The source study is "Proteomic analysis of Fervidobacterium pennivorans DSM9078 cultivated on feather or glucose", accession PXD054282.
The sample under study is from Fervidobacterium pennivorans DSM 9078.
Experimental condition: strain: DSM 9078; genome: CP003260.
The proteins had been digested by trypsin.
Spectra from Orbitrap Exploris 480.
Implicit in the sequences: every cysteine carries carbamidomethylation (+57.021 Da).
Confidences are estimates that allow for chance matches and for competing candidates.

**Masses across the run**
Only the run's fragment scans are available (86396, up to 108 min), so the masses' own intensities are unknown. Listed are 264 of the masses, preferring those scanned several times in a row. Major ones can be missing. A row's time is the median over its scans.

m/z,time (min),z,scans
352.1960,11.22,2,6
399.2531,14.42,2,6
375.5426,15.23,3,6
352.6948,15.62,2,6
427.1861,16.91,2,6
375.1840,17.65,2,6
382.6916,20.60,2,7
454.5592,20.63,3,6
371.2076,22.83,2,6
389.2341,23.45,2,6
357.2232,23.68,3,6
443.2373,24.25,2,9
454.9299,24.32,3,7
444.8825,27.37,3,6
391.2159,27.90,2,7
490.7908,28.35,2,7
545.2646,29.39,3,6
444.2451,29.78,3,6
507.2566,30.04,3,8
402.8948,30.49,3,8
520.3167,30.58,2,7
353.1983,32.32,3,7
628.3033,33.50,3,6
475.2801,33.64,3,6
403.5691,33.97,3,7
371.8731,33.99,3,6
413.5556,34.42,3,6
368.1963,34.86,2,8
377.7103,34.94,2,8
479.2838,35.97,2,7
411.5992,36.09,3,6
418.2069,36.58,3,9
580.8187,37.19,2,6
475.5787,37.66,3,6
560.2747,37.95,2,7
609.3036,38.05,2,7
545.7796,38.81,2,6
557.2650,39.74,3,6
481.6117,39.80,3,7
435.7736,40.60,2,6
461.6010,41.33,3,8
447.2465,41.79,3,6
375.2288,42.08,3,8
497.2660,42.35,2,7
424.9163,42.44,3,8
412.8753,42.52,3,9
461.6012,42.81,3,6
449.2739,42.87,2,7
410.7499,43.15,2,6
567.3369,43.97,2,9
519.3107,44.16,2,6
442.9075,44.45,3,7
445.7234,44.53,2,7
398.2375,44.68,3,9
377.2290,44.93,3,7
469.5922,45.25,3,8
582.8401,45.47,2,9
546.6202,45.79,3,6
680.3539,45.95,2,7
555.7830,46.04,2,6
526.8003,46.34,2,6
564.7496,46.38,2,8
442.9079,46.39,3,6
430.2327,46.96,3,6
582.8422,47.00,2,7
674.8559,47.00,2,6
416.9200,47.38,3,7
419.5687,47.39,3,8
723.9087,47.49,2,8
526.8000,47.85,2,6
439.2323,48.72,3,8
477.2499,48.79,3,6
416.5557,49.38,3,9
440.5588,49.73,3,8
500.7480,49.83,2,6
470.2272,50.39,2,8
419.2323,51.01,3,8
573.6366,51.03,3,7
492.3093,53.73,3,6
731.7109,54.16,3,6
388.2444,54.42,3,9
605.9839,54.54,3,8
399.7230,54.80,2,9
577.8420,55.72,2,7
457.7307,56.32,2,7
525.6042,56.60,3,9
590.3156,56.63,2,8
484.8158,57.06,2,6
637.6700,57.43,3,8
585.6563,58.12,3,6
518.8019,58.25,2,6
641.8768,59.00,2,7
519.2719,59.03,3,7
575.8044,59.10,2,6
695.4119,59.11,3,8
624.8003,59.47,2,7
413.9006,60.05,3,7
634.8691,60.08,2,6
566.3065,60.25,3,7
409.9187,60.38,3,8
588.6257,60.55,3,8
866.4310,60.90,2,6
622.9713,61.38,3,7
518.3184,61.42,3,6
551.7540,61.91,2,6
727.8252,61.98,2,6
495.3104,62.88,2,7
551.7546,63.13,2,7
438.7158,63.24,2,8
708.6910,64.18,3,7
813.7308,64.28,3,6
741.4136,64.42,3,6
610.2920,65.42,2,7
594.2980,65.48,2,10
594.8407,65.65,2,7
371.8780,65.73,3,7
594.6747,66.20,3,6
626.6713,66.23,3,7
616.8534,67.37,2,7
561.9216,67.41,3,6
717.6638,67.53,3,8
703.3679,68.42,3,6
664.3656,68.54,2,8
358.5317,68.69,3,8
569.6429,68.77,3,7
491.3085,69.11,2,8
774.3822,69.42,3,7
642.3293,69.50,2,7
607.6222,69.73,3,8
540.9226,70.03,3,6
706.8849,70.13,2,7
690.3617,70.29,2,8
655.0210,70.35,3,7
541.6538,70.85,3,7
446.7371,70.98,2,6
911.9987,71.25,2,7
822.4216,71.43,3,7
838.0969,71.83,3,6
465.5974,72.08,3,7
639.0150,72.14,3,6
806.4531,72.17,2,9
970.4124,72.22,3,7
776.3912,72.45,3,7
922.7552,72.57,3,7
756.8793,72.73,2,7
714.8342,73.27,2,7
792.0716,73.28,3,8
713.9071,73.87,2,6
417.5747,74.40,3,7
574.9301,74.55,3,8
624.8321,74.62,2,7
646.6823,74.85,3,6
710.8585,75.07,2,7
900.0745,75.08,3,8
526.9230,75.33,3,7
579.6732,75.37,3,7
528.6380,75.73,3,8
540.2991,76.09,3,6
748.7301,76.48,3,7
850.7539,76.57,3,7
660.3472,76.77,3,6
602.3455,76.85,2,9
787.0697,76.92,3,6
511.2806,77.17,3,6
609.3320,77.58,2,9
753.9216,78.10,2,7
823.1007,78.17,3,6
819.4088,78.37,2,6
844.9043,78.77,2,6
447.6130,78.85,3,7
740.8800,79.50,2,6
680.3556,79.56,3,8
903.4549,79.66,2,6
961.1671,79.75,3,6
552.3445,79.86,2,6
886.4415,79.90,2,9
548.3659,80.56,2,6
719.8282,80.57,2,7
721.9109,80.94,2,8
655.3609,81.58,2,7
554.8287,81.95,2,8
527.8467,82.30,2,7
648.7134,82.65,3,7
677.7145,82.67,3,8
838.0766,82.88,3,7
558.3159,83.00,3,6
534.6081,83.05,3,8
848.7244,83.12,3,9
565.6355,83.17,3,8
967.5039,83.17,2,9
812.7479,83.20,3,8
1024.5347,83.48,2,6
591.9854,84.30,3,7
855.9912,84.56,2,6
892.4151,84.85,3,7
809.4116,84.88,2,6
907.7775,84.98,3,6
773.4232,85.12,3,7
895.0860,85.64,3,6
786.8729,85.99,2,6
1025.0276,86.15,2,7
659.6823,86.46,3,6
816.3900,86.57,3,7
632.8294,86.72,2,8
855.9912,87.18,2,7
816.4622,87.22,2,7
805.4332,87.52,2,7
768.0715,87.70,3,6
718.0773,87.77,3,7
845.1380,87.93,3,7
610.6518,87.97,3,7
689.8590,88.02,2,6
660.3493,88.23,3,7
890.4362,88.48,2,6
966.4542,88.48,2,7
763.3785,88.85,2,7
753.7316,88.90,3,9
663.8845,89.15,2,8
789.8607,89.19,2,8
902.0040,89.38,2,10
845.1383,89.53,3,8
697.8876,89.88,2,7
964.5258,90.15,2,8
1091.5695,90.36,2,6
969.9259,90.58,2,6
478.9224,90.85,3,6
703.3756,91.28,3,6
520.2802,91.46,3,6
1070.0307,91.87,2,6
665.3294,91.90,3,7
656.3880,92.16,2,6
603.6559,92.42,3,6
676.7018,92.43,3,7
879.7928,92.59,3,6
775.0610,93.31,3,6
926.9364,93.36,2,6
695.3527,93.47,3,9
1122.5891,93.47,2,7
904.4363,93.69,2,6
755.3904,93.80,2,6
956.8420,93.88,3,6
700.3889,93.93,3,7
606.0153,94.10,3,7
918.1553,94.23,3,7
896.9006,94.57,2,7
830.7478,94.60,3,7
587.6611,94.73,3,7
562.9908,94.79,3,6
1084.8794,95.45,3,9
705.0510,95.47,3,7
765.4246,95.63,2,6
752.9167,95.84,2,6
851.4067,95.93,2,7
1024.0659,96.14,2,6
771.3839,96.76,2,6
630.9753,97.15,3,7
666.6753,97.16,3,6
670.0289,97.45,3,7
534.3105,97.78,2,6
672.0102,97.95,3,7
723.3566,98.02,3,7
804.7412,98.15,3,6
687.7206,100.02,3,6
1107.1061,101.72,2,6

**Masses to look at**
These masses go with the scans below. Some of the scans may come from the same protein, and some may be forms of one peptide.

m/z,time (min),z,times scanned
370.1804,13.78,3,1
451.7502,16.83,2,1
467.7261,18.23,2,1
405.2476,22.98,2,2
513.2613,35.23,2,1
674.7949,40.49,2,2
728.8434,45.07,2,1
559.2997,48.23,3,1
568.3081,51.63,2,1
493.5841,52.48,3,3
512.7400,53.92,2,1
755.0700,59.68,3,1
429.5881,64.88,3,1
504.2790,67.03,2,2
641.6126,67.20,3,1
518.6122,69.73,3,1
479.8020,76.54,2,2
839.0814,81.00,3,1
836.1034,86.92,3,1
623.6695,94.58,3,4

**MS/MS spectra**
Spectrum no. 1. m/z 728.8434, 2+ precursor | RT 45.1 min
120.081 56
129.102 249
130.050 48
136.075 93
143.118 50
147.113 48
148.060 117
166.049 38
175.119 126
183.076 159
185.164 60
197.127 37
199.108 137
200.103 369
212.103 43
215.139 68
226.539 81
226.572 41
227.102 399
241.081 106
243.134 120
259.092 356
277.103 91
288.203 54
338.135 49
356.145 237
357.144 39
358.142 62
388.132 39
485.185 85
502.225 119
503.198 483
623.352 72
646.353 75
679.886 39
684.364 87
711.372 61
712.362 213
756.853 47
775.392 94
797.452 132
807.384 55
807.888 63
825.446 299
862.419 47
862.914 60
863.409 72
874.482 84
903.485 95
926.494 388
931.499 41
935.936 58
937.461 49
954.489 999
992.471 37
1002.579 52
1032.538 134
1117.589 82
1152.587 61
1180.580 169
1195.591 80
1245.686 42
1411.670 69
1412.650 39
Candidate peptides:
1. RSEEPILEPEEE (99%)
Source protein: Glycosylase (Ferpe_1775, H9UE85)
Ions assigned: 148.060 y1, 277.103 y2, 503.198 y4, 502.225 b4, 712.362 b6, 825.446 b7, 954.489 b8, 1180.580 b10, 130.050 y1-H2O, 259.092 y2-H2O, 388.132 y3-H2O, 485.185 y4-H2O, 937.461 b8-NH3, 684.364 a6, 797.452 a7, 926.494 a8, 1152.587 a10, 338.135 int(EEP-H2O), 356.145 int(EEP)

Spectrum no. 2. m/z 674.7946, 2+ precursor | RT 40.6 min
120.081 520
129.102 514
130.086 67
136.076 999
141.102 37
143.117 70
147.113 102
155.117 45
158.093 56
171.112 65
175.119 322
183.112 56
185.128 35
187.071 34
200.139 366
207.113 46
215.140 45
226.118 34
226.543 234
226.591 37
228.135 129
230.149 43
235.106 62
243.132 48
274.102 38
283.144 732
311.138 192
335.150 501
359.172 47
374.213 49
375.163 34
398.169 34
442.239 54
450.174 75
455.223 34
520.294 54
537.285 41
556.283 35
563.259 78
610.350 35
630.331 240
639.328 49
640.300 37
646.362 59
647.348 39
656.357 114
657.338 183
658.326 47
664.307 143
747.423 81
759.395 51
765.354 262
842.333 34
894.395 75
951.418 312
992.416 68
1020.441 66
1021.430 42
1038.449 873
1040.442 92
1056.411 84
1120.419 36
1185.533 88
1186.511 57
Candidate peptides:
1. YFSGETTIDCR (99%)
Source protein: Radical SAM family uncharacterized protein (Ferpe_1088, H9UCF0)
Ions assigned: 175.119 y1, 335.150 y2, 450.174 y3, 563.259 y4, 664.307 y5, 765.354 y6, 894.395 y7, 951.418 y8, 1038.449 y9, 311.138 b2, 398.169 b3, 158.093 y1-NH3, 1020.441 y9-H2O, 1021.430 y9-NH3, 283.144 a2, 187.071 int(GE), 207.113 int(FS-CO), 215.140 int(TI), 235.106 int(FS), 274.102 int(SGE), 120.081 F immonium, 136.076 Y immonium

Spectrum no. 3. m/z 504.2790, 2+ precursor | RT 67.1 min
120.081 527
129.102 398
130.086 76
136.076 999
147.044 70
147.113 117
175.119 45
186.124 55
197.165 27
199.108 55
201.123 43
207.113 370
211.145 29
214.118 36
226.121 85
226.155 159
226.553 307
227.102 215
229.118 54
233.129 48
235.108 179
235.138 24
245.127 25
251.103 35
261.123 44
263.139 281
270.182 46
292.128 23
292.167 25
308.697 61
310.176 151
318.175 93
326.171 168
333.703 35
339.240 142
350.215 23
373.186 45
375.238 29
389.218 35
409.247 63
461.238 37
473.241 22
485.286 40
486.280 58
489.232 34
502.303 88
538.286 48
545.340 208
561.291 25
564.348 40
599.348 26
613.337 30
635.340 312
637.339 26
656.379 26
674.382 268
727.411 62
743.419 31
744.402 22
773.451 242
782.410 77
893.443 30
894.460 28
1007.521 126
Candidate peptides:
1. SFVEGILSR (98%)
Source protein: Radical SAM family uncharacterized protein (Ferpe_1088, H9UCF0)
Ions assigned: 175.119 y1, 375.238 y3, 545.340 y5, 674.382 y6, 773.451 y7, 235.108 b2, 245.127 y2-NH3, 207.113 a2, 120.081 F immonium
Another precursor seems to contribute: YPKLPQFPEVYK, charge 3, m/z 503.61; its peaks: 147.113 y1, 261.123 b2, 310.176 y2, 389.218 b3, 409.247 y3, 502.303 b4, 538.286 y4, 635.340 y5, 727.411 b6, 782.410 y6, 1007.521 y8

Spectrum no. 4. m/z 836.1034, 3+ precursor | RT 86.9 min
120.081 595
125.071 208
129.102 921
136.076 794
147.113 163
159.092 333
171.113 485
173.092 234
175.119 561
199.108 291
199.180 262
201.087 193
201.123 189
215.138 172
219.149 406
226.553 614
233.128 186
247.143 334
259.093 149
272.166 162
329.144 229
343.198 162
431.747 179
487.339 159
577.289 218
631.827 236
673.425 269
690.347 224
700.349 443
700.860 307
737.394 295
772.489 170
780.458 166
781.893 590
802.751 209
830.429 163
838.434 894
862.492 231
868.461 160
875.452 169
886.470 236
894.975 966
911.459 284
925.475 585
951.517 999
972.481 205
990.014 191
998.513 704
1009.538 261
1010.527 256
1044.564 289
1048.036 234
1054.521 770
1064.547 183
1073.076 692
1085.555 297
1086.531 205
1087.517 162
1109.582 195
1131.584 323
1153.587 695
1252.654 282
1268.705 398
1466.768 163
Candidate peptides:
1. TPYGWLLLYHGVEDASRPIYR (99%)
Source protein: Glycosylase (Ferpe_1775, H9UE85)
Ions assigned: 175.119 y1, 862.492 y7, 431.747 y7^2+, 631.827 y11^2+, 700.349 y12^2+, 781.893 y13^2+, 838.434 y14^2+, 894.975 y15^2+, 951.517 y16^2+, 1044.564 y17^2+, 1073.076 y18^2+, 199.108 b2, 886.470 y15-NH3^2+, 1064.547 y18-NH3^2+, 171.113 a2, 830.429 parent-NH3^3+, 136.076 Y immonium, 159.092 W immonium

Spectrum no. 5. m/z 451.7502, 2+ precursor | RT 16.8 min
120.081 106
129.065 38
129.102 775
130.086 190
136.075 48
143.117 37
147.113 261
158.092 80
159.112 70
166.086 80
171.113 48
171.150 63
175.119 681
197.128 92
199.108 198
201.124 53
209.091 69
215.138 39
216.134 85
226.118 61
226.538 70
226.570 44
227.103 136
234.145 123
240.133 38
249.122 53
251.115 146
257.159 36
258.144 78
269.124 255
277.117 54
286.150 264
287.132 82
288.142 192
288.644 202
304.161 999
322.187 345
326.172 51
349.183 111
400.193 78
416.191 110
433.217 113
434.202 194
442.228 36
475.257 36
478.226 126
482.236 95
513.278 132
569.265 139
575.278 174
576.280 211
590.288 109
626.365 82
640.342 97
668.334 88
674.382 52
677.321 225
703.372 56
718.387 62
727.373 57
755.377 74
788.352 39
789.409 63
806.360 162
Candidate peptides:
1. LDINDGKK (70%)
2. something else (30%)
Source protein: Radical SAM family uncharacterized protein (Ferpe_1088, H9UCF0), if the peptide is right
Ions assigned: 147.113 y1, 674.382 y6, 789.409 y7, 129.102 y1-H2O, 130.086 y1-NH3, 201.124 a2

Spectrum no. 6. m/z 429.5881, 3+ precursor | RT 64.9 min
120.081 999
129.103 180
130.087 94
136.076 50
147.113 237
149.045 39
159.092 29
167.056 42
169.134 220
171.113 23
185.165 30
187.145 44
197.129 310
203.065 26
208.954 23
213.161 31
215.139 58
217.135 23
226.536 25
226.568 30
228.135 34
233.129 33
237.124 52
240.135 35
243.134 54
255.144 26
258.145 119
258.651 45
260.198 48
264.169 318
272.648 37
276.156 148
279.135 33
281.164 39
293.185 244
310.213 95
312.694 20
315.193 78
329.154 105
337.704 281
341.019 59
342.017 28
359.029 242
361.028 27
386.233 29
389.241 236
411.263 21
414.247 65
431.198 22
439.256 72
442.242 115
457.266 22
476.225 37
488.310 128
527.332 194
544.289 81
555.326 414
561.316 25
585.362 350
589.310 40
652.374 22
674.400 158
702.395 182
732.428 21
Candidate peptides:
1. GDRLLFPVIEK (99%)
Source protein: Radical SAM family uncharacterized protein (Ferpe_1088, H9UCF0)
Ions assigned: 147.113 y1, 276.156 y2, 389.241 y3, 488.310 y4, 585.362 y5, 293.185 y5^2+, 732.428 y6, 329.154 b3, 442.242 b4, 555.326 b5, 702.395 b6, 129.103 y1-H2O, 130.087 y1-NH3, 258.145 y2-H2O, 414.247 a4, 527.332 a5, 674.400 a6, 169.134 int(PV-CO), 185.165 int(VI-CO), 197.129 int(PV), 213.161 int(VI), 215.139 int(IE-CO), 243.134 int(IE), 310.213 int(PVI), 439.256 int(PVIE), 120.081 F immonium

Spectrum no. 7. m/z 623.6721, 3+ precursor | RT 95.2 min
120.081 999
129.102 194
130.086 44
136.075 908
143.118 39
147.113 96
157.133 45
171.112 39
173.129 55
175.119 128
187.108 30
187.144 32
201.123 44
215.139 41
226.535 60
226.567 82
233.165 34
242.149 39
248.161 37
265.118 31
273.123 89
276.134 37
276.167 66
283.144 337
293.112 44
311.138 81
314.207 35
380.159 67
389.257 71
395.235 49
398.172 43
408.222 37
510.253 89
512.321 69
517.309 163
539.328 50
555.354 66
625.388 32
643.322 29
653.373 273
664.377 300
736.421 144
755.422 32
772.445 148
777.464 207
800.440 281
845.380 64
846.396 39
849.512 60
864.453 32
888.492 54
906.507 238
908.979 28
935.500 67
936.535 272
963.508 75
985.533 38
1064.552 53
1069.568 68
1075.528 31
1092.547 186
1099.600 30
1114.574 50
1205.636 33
Candidate peptides:
1. RPTLANFYELFQITR (99%)
Source protein: Carbohydrate ABC transporter membrane protein 2, CUT1 family (Ferpe_0445, H9UAP2)
Ions assigned: 175.119 y1, 276.167 y2, 517.309 y4, 664.377 y5, 777.464 y6, 906.507 y7, 1069.568 y8, 539.328 b5, 653.373 b6, 800.440 b7, 963.508 b8, 1092.547 b9, 1205.636 b10, 888.492 y7-H2O, 1075.528 b9-NH3, 772.445 a7, 1064.552 a9, 187.144 int(TL-CO), 215.139 int(TL), 242.149 int(QI), 265.118 int(YE-CO), 276.134 int(FQ), 293.112 int(YE), 120.081 F immonium, 136.075 Y immonium
Another precursor seems to contribute: FYSILIDFTK, charge 2, m/z 623.84; its peaks: 147.113 y1, 248.161 y2, 311.138 b2, 398.172 b3, 510.253 y4, 736.421 y6, 849.512 y7, 936.535 y8, 1099.600 y9

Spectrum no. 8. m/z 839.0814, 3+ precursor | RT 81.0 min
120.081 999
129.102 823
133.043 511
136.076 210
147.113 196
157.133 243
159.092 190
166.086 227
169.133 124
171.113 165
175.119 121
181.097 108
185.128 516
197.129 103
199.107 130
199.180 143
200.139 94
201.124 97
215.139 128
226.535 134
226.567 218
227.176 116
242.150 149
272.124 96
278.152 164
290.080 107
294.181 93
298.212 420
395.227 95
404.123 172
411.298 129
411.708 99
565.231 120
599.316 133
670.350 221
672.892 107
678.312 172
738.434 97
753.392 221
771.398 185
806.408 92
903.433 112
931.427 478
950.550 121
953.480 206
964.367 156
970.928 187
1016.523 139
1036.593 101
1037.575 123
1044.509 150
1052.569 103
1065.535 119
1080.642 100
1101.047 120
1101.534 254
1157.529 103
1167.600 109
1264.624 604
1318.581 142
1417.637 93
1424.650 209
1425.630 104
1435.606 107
Candidate peptides: no peptide assigned

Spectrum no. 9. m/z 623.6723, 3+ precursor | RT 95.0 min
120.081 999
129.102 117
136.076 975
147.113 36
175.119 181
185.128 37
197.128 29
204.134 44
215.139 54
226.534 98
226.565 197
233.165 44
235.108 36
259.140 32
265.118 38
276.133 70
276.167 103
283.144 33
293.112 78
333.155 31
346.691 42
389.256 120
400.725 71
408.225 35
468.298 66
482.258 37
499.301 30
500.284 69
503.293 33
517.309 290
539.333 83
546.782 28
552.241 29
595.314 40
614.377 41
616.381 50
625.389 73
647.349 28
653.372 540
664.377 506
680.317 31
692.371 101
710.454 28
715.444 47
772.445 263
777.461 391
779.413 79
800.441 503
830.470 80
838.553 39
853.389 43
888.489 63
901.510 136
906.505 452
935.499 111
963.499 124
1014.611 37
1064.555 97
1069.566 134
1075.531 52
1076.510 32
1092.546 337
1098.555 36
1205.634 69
Same precursor as scan 7 and at about the same time. Recurring here: that scan's b10, y1, y2, y4, y5, y6, y7 and y8.
Candidate peptides:
1. RPTLANFYELFQITR (99%)
Source protein: Carbohydrate ABC transporter membrane protein 2, CUT1 family (Ferpe_0445, H9UAP2)
Ions assigned: 175.119 y1, 276.167 y2, 389.256 y3, 517.309 y4, 664.377 y5, 777.461 y6, 906.505 y7, 1069.566 y8, 468.298 b4, 539.333 b5, 653.372 b6, 800.441 b7, 400.725 b7^2+, 963.499 b8, 482.258 b8^2+, 1092.546 b9, 546.782 b9^2+, 1205.634 b10, 259.140 y2-NH3, 499.301 y4-H2O, 500.284 y4-NH3, 647.349 y5-NH3, 888.489 y7-H2O, 1075.531 b9-NH3, 772.445 a7, 1064.555 a9, 185.128 int(LA), 197.128 int(TL-H2O), 215.139 int(TL), 265.118 int(YE-CO), 276.133 int(FQ), 293.112 int(YE), 333.155 int(ANF), 120.081 F immonium, 136.076 Y immonium
Another precursor seems to contribute: AHWDLGPELGMLDFDR, charge 3, m/z 624.63; its peaks: 552.241 y4, 680.317 b6, 853.389 y7, 1076.510 b10

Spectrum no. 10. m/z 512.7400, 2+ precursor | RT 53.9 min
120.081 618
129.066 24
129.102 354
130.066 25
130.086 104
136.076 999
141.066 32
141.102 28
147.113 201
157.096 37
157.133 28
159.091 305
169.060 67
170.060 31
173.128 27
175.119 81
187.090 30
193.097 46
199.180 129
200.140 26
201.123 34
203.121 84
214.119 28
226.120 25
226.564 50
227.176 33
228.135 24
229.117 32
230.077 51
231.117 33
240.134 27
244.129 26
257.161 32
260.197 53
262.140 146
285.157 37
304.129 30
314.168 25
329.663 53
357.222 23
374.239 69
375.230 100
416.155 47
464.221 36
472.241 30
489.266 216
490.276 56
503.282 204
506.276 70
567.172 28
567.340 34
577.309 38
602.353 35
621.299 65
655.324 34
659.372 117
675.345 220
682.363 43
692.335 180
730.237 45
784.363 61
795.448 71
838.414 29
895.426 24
Candidate peptides:
1. EGYWDNLK (99%)
Source protein: Glycosylase (Ferpe_1775, H9UE85) (or a close relative)
Ions assigned: 147.113 y1, 260.197 y2, 374.239 y3, 489.266 y4, 675.345 y5, 838.414 y6, 895.426 y7, 129.102 y1-H2O, 130.086 y1-NH3, 472.241 y4-NH3, 329.663 y5-NH3^2+, 169.060 b2-H2O, 200.140 int(NL-CO), 228.135 int(NL), 230.077 int(DN), 416.155 int(WDN), 136.076 Y immonium, 159.091 W immonium

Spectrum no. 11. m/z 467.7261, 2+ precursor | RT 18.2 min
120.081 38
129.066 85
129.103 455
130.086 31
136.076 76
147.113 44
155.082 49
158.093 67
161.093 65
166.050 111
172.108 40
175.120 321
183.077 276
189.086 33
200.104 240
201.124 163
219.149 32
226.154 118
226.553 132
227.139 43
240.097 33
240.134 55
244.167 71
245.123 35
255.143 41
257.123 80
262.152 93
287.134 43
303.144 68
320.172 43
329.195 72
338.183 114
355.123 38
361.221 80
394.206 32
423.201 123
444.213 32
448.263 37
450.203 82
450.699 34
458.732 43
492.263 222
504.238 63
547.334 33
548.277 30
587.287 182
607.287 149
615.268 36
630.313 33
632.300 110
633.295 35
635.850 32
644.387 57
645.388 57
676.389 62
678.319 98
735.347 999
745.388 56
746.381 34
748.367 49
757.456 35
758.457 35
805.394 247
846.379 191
Candidate peptides:
1. AQGADMVSR (99%)
Source protein: Glycosylase (Ferpe_1775, H9UE85)
Ions assigned: 175.120 y1, 262.152 y2, 361.221 y3, 492.263 y4, 607.287 y5, 678.319 y6, 735.347 y7, 200.104 b2, 257.123 b3, 158.093 y1-NH3, 245.123 y2-NH3, 846.379 y8-NH3, 423.201 y8-H2O^2+, 183.077 b2-NH3, 240.097 b3-NH3, 172.108 a2, 129.066 int(GA)

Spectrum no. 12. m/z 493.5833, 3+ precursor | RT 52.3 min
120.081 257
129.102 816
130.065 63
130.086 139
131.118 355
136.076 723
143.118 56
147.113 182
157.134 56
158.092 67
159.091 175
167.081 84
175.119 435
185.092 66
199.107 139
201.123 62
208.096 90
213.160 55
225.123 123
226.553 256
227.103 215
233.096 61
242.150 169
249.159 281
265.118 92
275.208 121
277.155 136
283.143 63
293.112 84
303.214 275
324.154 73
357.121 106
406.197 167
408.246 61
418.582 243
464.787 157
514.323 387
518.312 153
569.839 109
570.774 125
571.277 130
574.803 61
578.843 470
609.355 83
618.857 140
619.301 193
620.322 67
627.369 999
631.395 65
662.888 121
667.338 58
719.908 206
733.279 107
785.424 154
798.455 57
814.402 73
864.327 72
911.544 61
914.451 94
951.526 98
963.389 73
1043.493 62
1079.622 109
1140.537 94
Candidate peptides:
1. LQPPEYMDMVKK (99%)
Source protein: Radical SAM family uncharacterized protein (Ferpe_1088, H9UCF0)
Ions assigned: 147.113 y1, 275.208 y2, 914.451 y7, 1043.493 y8, 1140.537 y9, 570.774 y9^2+, 619.301 y10^2+, 242.150 b2, 129.102 y1-H2O, 130.086 y1-NH3, 225.123 b2-NH3, 136.076 Y immonium, 571.277 y9^2+ isotope

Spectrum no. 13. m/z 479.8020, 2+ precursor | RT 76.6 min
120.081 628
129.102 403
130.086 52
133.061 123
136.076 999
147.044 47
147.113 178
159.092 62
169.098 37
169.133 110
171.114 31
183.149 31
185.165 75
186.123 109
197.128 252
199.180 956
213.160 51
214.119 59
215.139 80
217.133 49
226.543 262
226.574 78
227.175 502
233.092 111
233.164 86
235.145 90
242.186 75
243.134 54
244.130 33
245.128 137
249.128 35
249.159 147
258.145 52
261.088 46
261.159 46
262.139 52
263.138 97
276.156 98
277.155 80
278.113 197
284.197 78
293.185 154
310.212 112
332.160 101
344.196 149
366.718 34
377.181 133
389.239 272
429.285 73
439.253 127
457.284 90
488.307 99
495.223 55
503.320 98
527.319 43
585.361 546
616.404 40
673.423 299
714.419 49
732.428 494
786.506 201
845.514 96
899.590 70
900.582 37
Compared with scan 6, the neutral mass is about 328.15 Da lighter. The peaks in common include scan 6's y1, y2, y3, y4, y5, y5^2+ and y6. Moved by the same mass: that scan's b5 to 227.175 (b2 here).
Candidate peptides:
1. LLFPVIEK (99%)
Source protein: Radical SAM family uncharacterized protein (Ferpe_1088, H9UCF0)
Ions assigned: 147.113 y1, 276.156 y2, 389.239 y3, 488.307 y4, 585.361 y5, 293.185 y5^2+, 732.428 y6, 366.718 y6^2+, 845.514 y7, 227.175 b2, 129.102 y1-H2O, 130.086 y1-NH3, 258.145 y2-H2O, 714.419 y6-H2O, 199.180 a2, 169.133 int(PV-CO), 185.165 int(VI-CO), 197.128 int(PV), 213.160 int(VI), 215.139 int(IE-CO), 217.133 int(FP-CO), 233.164 int(LF-CO), 243.134 int(IE), 245.128 int(FP), 261.159 int(LF), 310.212 int(PVI), 344.196 int(FPV), 439.253 int(PVIE), 457.284 int(LFPV), 120.081 F immonium
Another precursor seems to contribute: YNVYIIGLLKDK, charge 3, m/z 480.28; its peaks: 262.139 y2, 278.113 b2, 377.181 b3, 503.320 y4, 616.404 y5, 673.423 y6, 786.506 y7, 899.590 y8

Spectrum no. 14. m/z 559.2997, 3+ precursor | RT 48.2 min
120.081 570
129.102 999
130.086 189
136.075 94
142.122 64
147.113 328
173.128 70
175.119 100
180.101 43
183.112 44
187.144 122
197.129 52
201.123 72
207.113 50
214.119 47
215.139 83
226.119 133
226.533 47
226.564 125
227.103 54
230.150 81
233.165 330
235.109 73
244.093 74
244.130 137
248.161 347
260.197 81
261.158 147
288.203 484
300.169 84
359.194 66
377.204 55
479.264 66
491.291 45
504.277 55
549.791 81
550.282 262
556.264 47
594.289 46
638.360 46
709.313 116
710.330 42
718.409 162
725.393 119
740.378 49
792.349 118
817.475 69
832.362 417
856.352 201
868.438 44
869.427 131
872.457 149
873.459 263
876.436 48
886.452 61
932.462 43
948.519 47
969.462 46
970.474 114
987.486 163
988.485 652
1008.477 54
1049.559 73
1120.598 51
Candidate peptides: no confident match

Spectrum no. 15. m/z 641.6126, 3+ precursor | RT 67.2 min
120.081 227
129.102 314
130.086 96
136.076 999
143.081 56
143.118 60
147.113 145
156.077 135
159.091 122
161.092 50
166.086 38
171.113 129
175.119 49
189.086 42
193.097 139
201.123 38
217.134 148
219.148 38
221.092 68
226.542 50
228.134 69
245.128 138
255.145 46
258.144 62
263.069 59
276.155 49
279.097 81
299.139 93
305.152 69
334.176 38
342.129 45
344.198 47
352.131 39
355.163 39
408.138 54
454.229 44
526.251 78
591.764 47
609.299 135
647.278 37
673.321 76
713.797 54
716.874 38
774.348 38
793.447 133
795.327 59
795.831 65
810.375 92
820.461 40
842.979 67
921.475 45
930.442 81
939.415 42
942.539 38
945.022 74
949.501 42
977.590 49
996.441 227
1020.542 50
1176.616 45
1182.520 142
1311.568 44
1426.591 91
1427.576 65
Candidate peptides:
1. IGYYDEWGEHFSYEK (99%)
Source protein: Radical SAM family uncharacterized protein (Ferpe_1088, H9UCF0)
Ions assigned: 147.113 y1, 276.155 y2, 526.251 y4, 673.321 y5, 810.375 y6, 939.415 y7, 996.441 y8, 1182.520 y9, 591.764 y9^2+, 1311.568 y10, 1426.591 y11, 713.797 y11^2+, 795.327 y12^2+, 171.113 b2, 334.176 b3, 129.102 y1-H2O, 130.086 y1-NH3, 258.144 y2-H2O, 647.278 y10-H2O^2+, 143.118 a2, 193.097 int(GY-CO), 221.092 int(GY), 279.097 int(YD), 408.138 int(YDE), 120.081 F immonium, 136.076 Y immonium, 159.091 W immonium, 795.831 y12^2+ isotope

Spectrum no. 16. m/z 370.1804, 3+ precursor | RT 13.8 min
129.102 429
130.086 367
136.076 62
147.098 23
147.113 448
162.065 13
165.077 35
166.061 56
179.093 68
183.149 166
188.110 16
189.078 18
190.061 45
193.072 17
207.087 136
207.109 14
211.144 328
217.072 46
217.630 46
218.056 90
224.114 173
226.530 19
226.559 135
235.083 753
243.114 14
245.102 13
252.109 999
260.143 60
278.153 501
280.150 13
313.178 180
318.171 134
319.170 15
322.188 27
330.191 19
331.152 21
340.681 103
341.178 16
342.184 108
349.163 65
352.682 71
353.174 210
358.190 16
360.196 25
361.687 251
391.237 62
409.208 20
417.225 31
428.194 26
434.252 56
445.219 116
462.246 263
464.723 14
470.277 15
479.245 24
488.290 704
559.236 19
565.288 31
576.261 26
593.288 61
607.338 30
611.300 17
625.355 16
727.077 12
Candidate peptides: unidentified

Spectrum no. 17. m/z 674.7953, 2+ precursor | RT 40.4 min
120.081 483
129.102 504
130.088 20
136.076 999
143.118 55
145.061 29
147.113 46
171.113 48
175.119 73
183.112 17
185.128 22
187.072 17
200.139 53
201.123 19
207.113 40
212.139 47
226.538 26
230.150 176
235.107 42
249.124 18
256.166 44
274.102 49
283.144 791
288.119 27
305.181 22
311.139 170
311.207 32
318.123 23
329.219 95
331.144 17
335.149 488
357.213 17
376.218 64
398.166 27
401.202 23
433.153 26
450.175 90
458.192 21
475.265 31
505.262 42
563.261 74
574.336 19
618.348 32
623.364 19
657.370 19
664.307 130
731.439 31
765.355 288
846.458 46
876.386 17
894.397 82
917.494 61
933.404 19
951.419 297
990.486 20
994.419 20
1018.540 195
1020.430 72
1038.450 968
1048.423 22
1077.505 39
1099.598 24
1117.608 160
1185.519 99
Same precursor as scan 2 and at about the same time. The peaks in common include scan 2's y2, y3, y4, y5, y6, y7, y8 and y9.
Candidate peptides:
1. YFSGETTIDCR (99%)
Source protein: Radical SAM family uncharacterized protein (Ferpe_1088, H9UCF0)
Ions assigned: 175.119 y1, 335.149 y2, 450.175 y3, 563.261 y4, 664.307 y5, 765.355 y6, 894.397 y7, 951.419 y8, 1038.450 y9, 1185.519 y10, 311.139 b2, 318.123 y2-NH3, 433.153 y3-NH3, 876.386 y7-H2O, 933.404 y8-H2O, 283.144 a2, 145.061 int(SG), 187.072 int(GE), 207.113 int(FS-CO), 235.107 int(FS), 274.102 int(SGE), 288.119 int(GET), 120.081 F immonium, 136.076 Y immonium

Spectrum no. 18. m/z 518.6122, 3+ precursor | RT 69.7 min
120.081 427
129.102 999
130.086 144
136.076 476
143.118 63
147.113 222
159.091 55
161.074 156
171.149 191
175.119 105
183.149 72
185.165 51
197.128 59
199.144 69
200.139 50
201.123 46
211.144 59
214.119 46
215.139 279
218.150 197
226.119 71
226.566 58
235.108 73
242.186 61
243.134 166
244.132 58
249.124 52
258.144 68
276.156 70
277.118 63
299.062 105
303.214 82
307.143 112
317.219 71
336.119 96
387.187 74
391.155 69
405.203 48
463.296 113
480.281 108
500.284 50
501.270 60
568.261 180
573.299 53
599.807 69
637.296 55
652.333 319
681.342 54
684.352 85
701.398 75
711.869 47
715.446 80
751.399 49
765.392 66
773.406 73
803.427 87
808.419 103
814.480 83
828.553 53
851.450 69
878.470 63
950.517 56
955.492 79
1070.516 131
Candidate peptides:
1. IELKDFGVGDYVAK (99%)
Source protein: Uncharacterized protein (Ferpe_2032, H9UEY6)
Ions assigned: 147.113 y1, 218.150 y2, 317.219 y3, 480.281 y4, 652.333 y6, 751.399 y7, 808.419 y8, 955.492 y9, 1070.516 y10, 599.807 y11^2+, 243.134 b2, 803.427 b7, 129.102 y1-H2O, 130.086 y1-NH3, 200.139 y2-H2O, 201.123 y2-NH3, 711.869 y13-H2O^2+, 215.139 a2, 214.119 int(GVG), 242.186 int(LK), 336.119 int(GDY), 120.081 F immonium, 136.076 Y immonium

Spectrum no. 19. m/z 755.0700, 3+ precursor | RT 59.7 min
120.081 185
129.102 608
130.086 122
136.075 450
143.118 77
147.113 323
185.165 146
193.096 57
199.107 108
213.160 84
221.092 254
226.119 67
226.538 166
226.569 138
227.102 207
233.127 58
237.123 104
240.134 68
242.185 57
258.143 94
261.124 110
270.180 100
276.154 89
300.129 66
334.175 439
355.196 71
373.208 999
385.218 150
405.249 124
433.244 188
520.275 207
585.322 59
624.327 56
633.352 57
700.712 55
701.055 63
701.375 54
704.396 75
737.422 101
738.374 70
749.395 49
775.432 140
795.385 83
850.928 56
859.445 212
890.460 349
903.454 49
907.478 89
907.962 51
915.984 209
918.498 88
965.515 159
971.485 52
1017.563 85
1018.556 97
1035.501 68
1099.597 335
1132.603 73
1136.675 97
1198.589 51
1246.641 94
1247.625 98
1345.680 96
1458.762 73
Candidate peptides:
1. YGIVIKDEVNNKDAALFPEK (99%)
Source protein: Glycosylase (Ferpe_1775, H9UE85)
Ions assigned: 147.113 y1, 276.154 y2, 373.208 y3, 520.275 y4, 704.396 y6, 775.432 y7, 890.460 y8, 1018.556 y9, 1132.603 y10, 1246.641 y11, 795.385 y14^2+, 859.445 y15^2+, 915.984 y16^2+, 965.515 y17^2+, 700.712 y19^3+, 221.092 b2, 334.175 b3, 433.244 b4, 918.498 b8, 1017.563 b9, 129.102 y1-H2O, 130.086 y1-NH3, 258.143 y2-H2O, 355.196 y3-H2O, 850.928 y15-NH3^2+, 193.096 a2, 405.249 a4, 749.395 parent-NH3^3+, 185.165 int(IV-CO), 199.107 int(PE-CO), 213.160 int(IV), 227.102 int(PE), 242.185 int(IK), 270.180 int(GIV), 120.081 F immonium, 136.075 Y immonium

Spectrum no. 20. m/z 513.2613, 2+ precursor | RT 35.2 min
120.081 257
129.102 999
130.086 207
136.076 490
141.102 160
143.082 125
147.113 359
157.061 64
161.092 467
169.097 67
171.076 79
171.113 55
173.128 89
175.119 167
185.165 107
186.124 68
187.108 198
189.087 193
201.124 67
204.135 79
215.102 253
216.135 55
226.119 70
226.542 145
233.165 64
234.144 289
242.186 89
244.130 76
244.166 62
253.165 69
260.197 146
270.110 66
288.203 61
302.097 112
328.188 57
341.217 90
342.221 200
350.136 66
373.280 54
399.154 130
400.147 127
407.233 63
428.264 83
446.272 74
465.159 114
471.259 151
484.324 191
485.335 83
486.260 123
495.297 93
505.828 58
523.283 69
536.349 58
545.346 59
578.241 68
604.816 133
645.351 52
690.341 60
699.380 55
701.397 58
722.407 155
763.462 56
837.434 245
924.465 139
Candidate peptides:
1. TSDGEYIIK (99%)
Source protein: Uncharacterized protein (Ferpe_2032, H9UEY6)
Ions assigned: 147.113 y1, 260.197 y2, 373.280 y3, 536.349 y4, 722.407 y6, 837.434 y7, 924.465 y8, 189.087 b2, 129.102 y1-H2O, 130.086 y1-NH3, 242.186 y2-H2O, 171.076 b2-H2O, 161.092 a2, 302.097 int(DGE), 350.136 int(GEY), 465.159 int(DGEY), 136.076 Y immonium

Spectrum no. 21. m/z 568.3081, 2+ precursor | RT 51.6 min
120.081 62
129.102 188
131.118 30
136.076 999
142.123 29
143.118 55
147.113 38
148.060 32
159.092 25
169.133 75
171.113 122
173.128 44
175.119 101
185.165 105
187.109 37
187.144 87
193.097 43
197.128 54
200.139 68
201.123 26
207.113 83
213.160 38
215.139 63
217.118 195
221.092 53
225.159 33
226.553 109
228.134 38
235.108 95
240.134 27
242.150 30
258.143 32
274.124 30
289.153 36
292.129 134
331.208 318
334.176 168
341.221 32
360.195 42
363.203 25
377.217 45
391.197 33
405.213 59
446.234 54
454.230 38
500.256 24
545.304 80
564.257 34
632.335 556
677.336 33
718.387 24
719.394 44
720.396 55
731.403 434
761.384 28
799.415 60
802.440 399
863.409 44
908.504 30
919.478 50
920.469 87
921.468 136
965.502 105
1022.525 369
Candidate peptides:
1. IGYAVSVDGVR (99%)
Source protein: Glycosylase (Ferpe_1775, H9UE85)
Ions assigned: 175.119 y1, 331.208 y3, 446.234 y4, 545.304 y5, 632.335 y6, 731.403 y7, 802.440 y8, 965.502 y9, 1022.525 y10, 171.113 b2, 334.176 b3, 405.213 b4, 143.118 a2, 377.217 a4, 187.109 int(VS), 193.097 int(GY-CO), 207.113 int(YA-CO), 221.092 int(GY), 235.108 int(YA), 240.134 int(AVS-H2O), 258.143 int(AVS), 292.129 int(GYA), 391.197 int(GYAV), 136.076 Y immonium

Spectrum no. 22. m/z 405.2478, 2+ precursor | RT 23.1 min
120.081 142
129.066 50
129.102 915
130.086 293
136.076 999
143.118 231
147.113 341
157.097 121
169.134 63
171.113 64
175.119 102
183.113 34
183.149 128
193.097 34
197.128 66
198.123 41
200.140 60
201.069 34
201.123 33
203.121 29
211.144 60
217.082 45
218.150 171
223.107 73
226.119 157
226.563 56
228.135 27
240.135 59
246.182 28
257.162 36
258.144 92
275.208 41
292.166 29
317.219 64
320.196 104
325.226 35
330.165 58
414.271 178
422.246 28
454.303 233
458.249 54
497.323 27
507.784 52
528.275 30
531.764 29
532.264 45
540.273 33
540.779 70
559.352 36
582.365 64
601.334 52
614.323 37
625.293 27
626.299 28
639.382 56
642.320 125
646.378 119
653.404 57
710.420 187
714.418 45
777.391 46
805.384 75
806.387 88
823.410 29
Candidate peptides:
1. VGAGAPPIK (98%)
Source protein: a variant or close relative of Glycosylase (Ferpe_1775, H9UE85)
Ions assigned: 147.113 y1, 454.303 y4, 582.365 y6, 653.404 y7, 710.420 y8, 157.097 b2, 228.135 b3, 130.086 y1-NH3, 129.102 a2, 200.140 a3, 226.119 int(GAP)

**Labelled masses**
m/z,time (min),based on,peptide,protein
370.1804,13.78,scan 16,no label,-
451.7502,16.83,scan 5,LDINDGKK (uncertain),"Radical SAM family uncharacterized protein (H9UCF0), if the peptide is right"
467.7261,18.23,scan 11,AQGADMVSR,Glycosylase (H9UE85)
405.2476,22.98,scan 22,VGAGAPPIK,a variant or close relative of Glycosylase (H9UE85)
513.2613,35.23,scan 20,TSDGEYIIK,Uncharacterized protein (H9UEY6)
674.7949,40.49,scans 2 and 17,YFSGETTIDCR,Radical SAM family uncharacterized protein (H9UCF0)
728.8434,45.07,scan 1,RSEEPILEPEEE,Glycosylase (H9UE85)
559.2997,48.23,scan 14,no label,-
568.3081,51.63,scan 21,IGYAVSVDGVR,Glycosylase (H9UE85)
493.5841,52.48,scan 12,LQPPEYMDMVKK,Radical SAM family uncharacterized protein (H9UCF0)
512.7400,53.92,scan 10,EGYWDNLK,Glycosylase (H9UE85) (or a close relative)
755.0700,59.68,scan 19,YGIVIKDEVNNKDAALFPEK,Glycosylase (H9UE85)
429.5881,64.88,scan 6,GDRLLFPVIEK,Radical SAM family uncharacterized protein (H9UCF0)
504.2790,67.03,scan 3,SFVEGILSR,Radical SAM family uncharacterized protein (H9UCF0)
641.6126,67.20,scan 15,IGYYDEWGEHFSYEK,Radical SAM family uncharacterized protein (H9UCF0)
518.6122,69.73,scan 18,IELKDFGVGDYVAK,Uncharacterized protein (H9UEY6)
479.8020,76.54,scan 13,LLFPVIEK,Radical SAM family uncharacterized protein (H9UCF0)
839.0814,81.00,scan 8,no label,-
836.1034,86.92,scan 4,TPYGWLLLYHGVEDASRPIYR,Glycosylase (H9UE85)
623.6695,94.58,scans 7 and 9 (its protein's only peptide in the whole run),RPTLANFYELFQITR,"Carbohydrate ABC transporter membrane protein 2, CUT1 family (H9UAP2) (rests on one peptide)"

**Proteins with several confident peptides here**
- Scans 1, 4, 10, 11, 19, 21 and 22: 7 peptides of Glycosylase (Ferpe_1775, H9UE85) or of its close relatives.
- Scans 2, 3, 6, 12, 13, 15 and 17: 6 peptides of Radical SAM family uncharacterized protein (Ferpe_1088, H9UCF0). These scans cover residues 456-467, 486-505, 509-523 and 566-576 of its 597 residues. Scan 5 may belong here too.
- Scans 18 and 20: 2 peptides of Uncharacterized protein (Ferpe_2032, H9UEY6). These scans cover residues 19-27 and 39-52 of its 234 residues.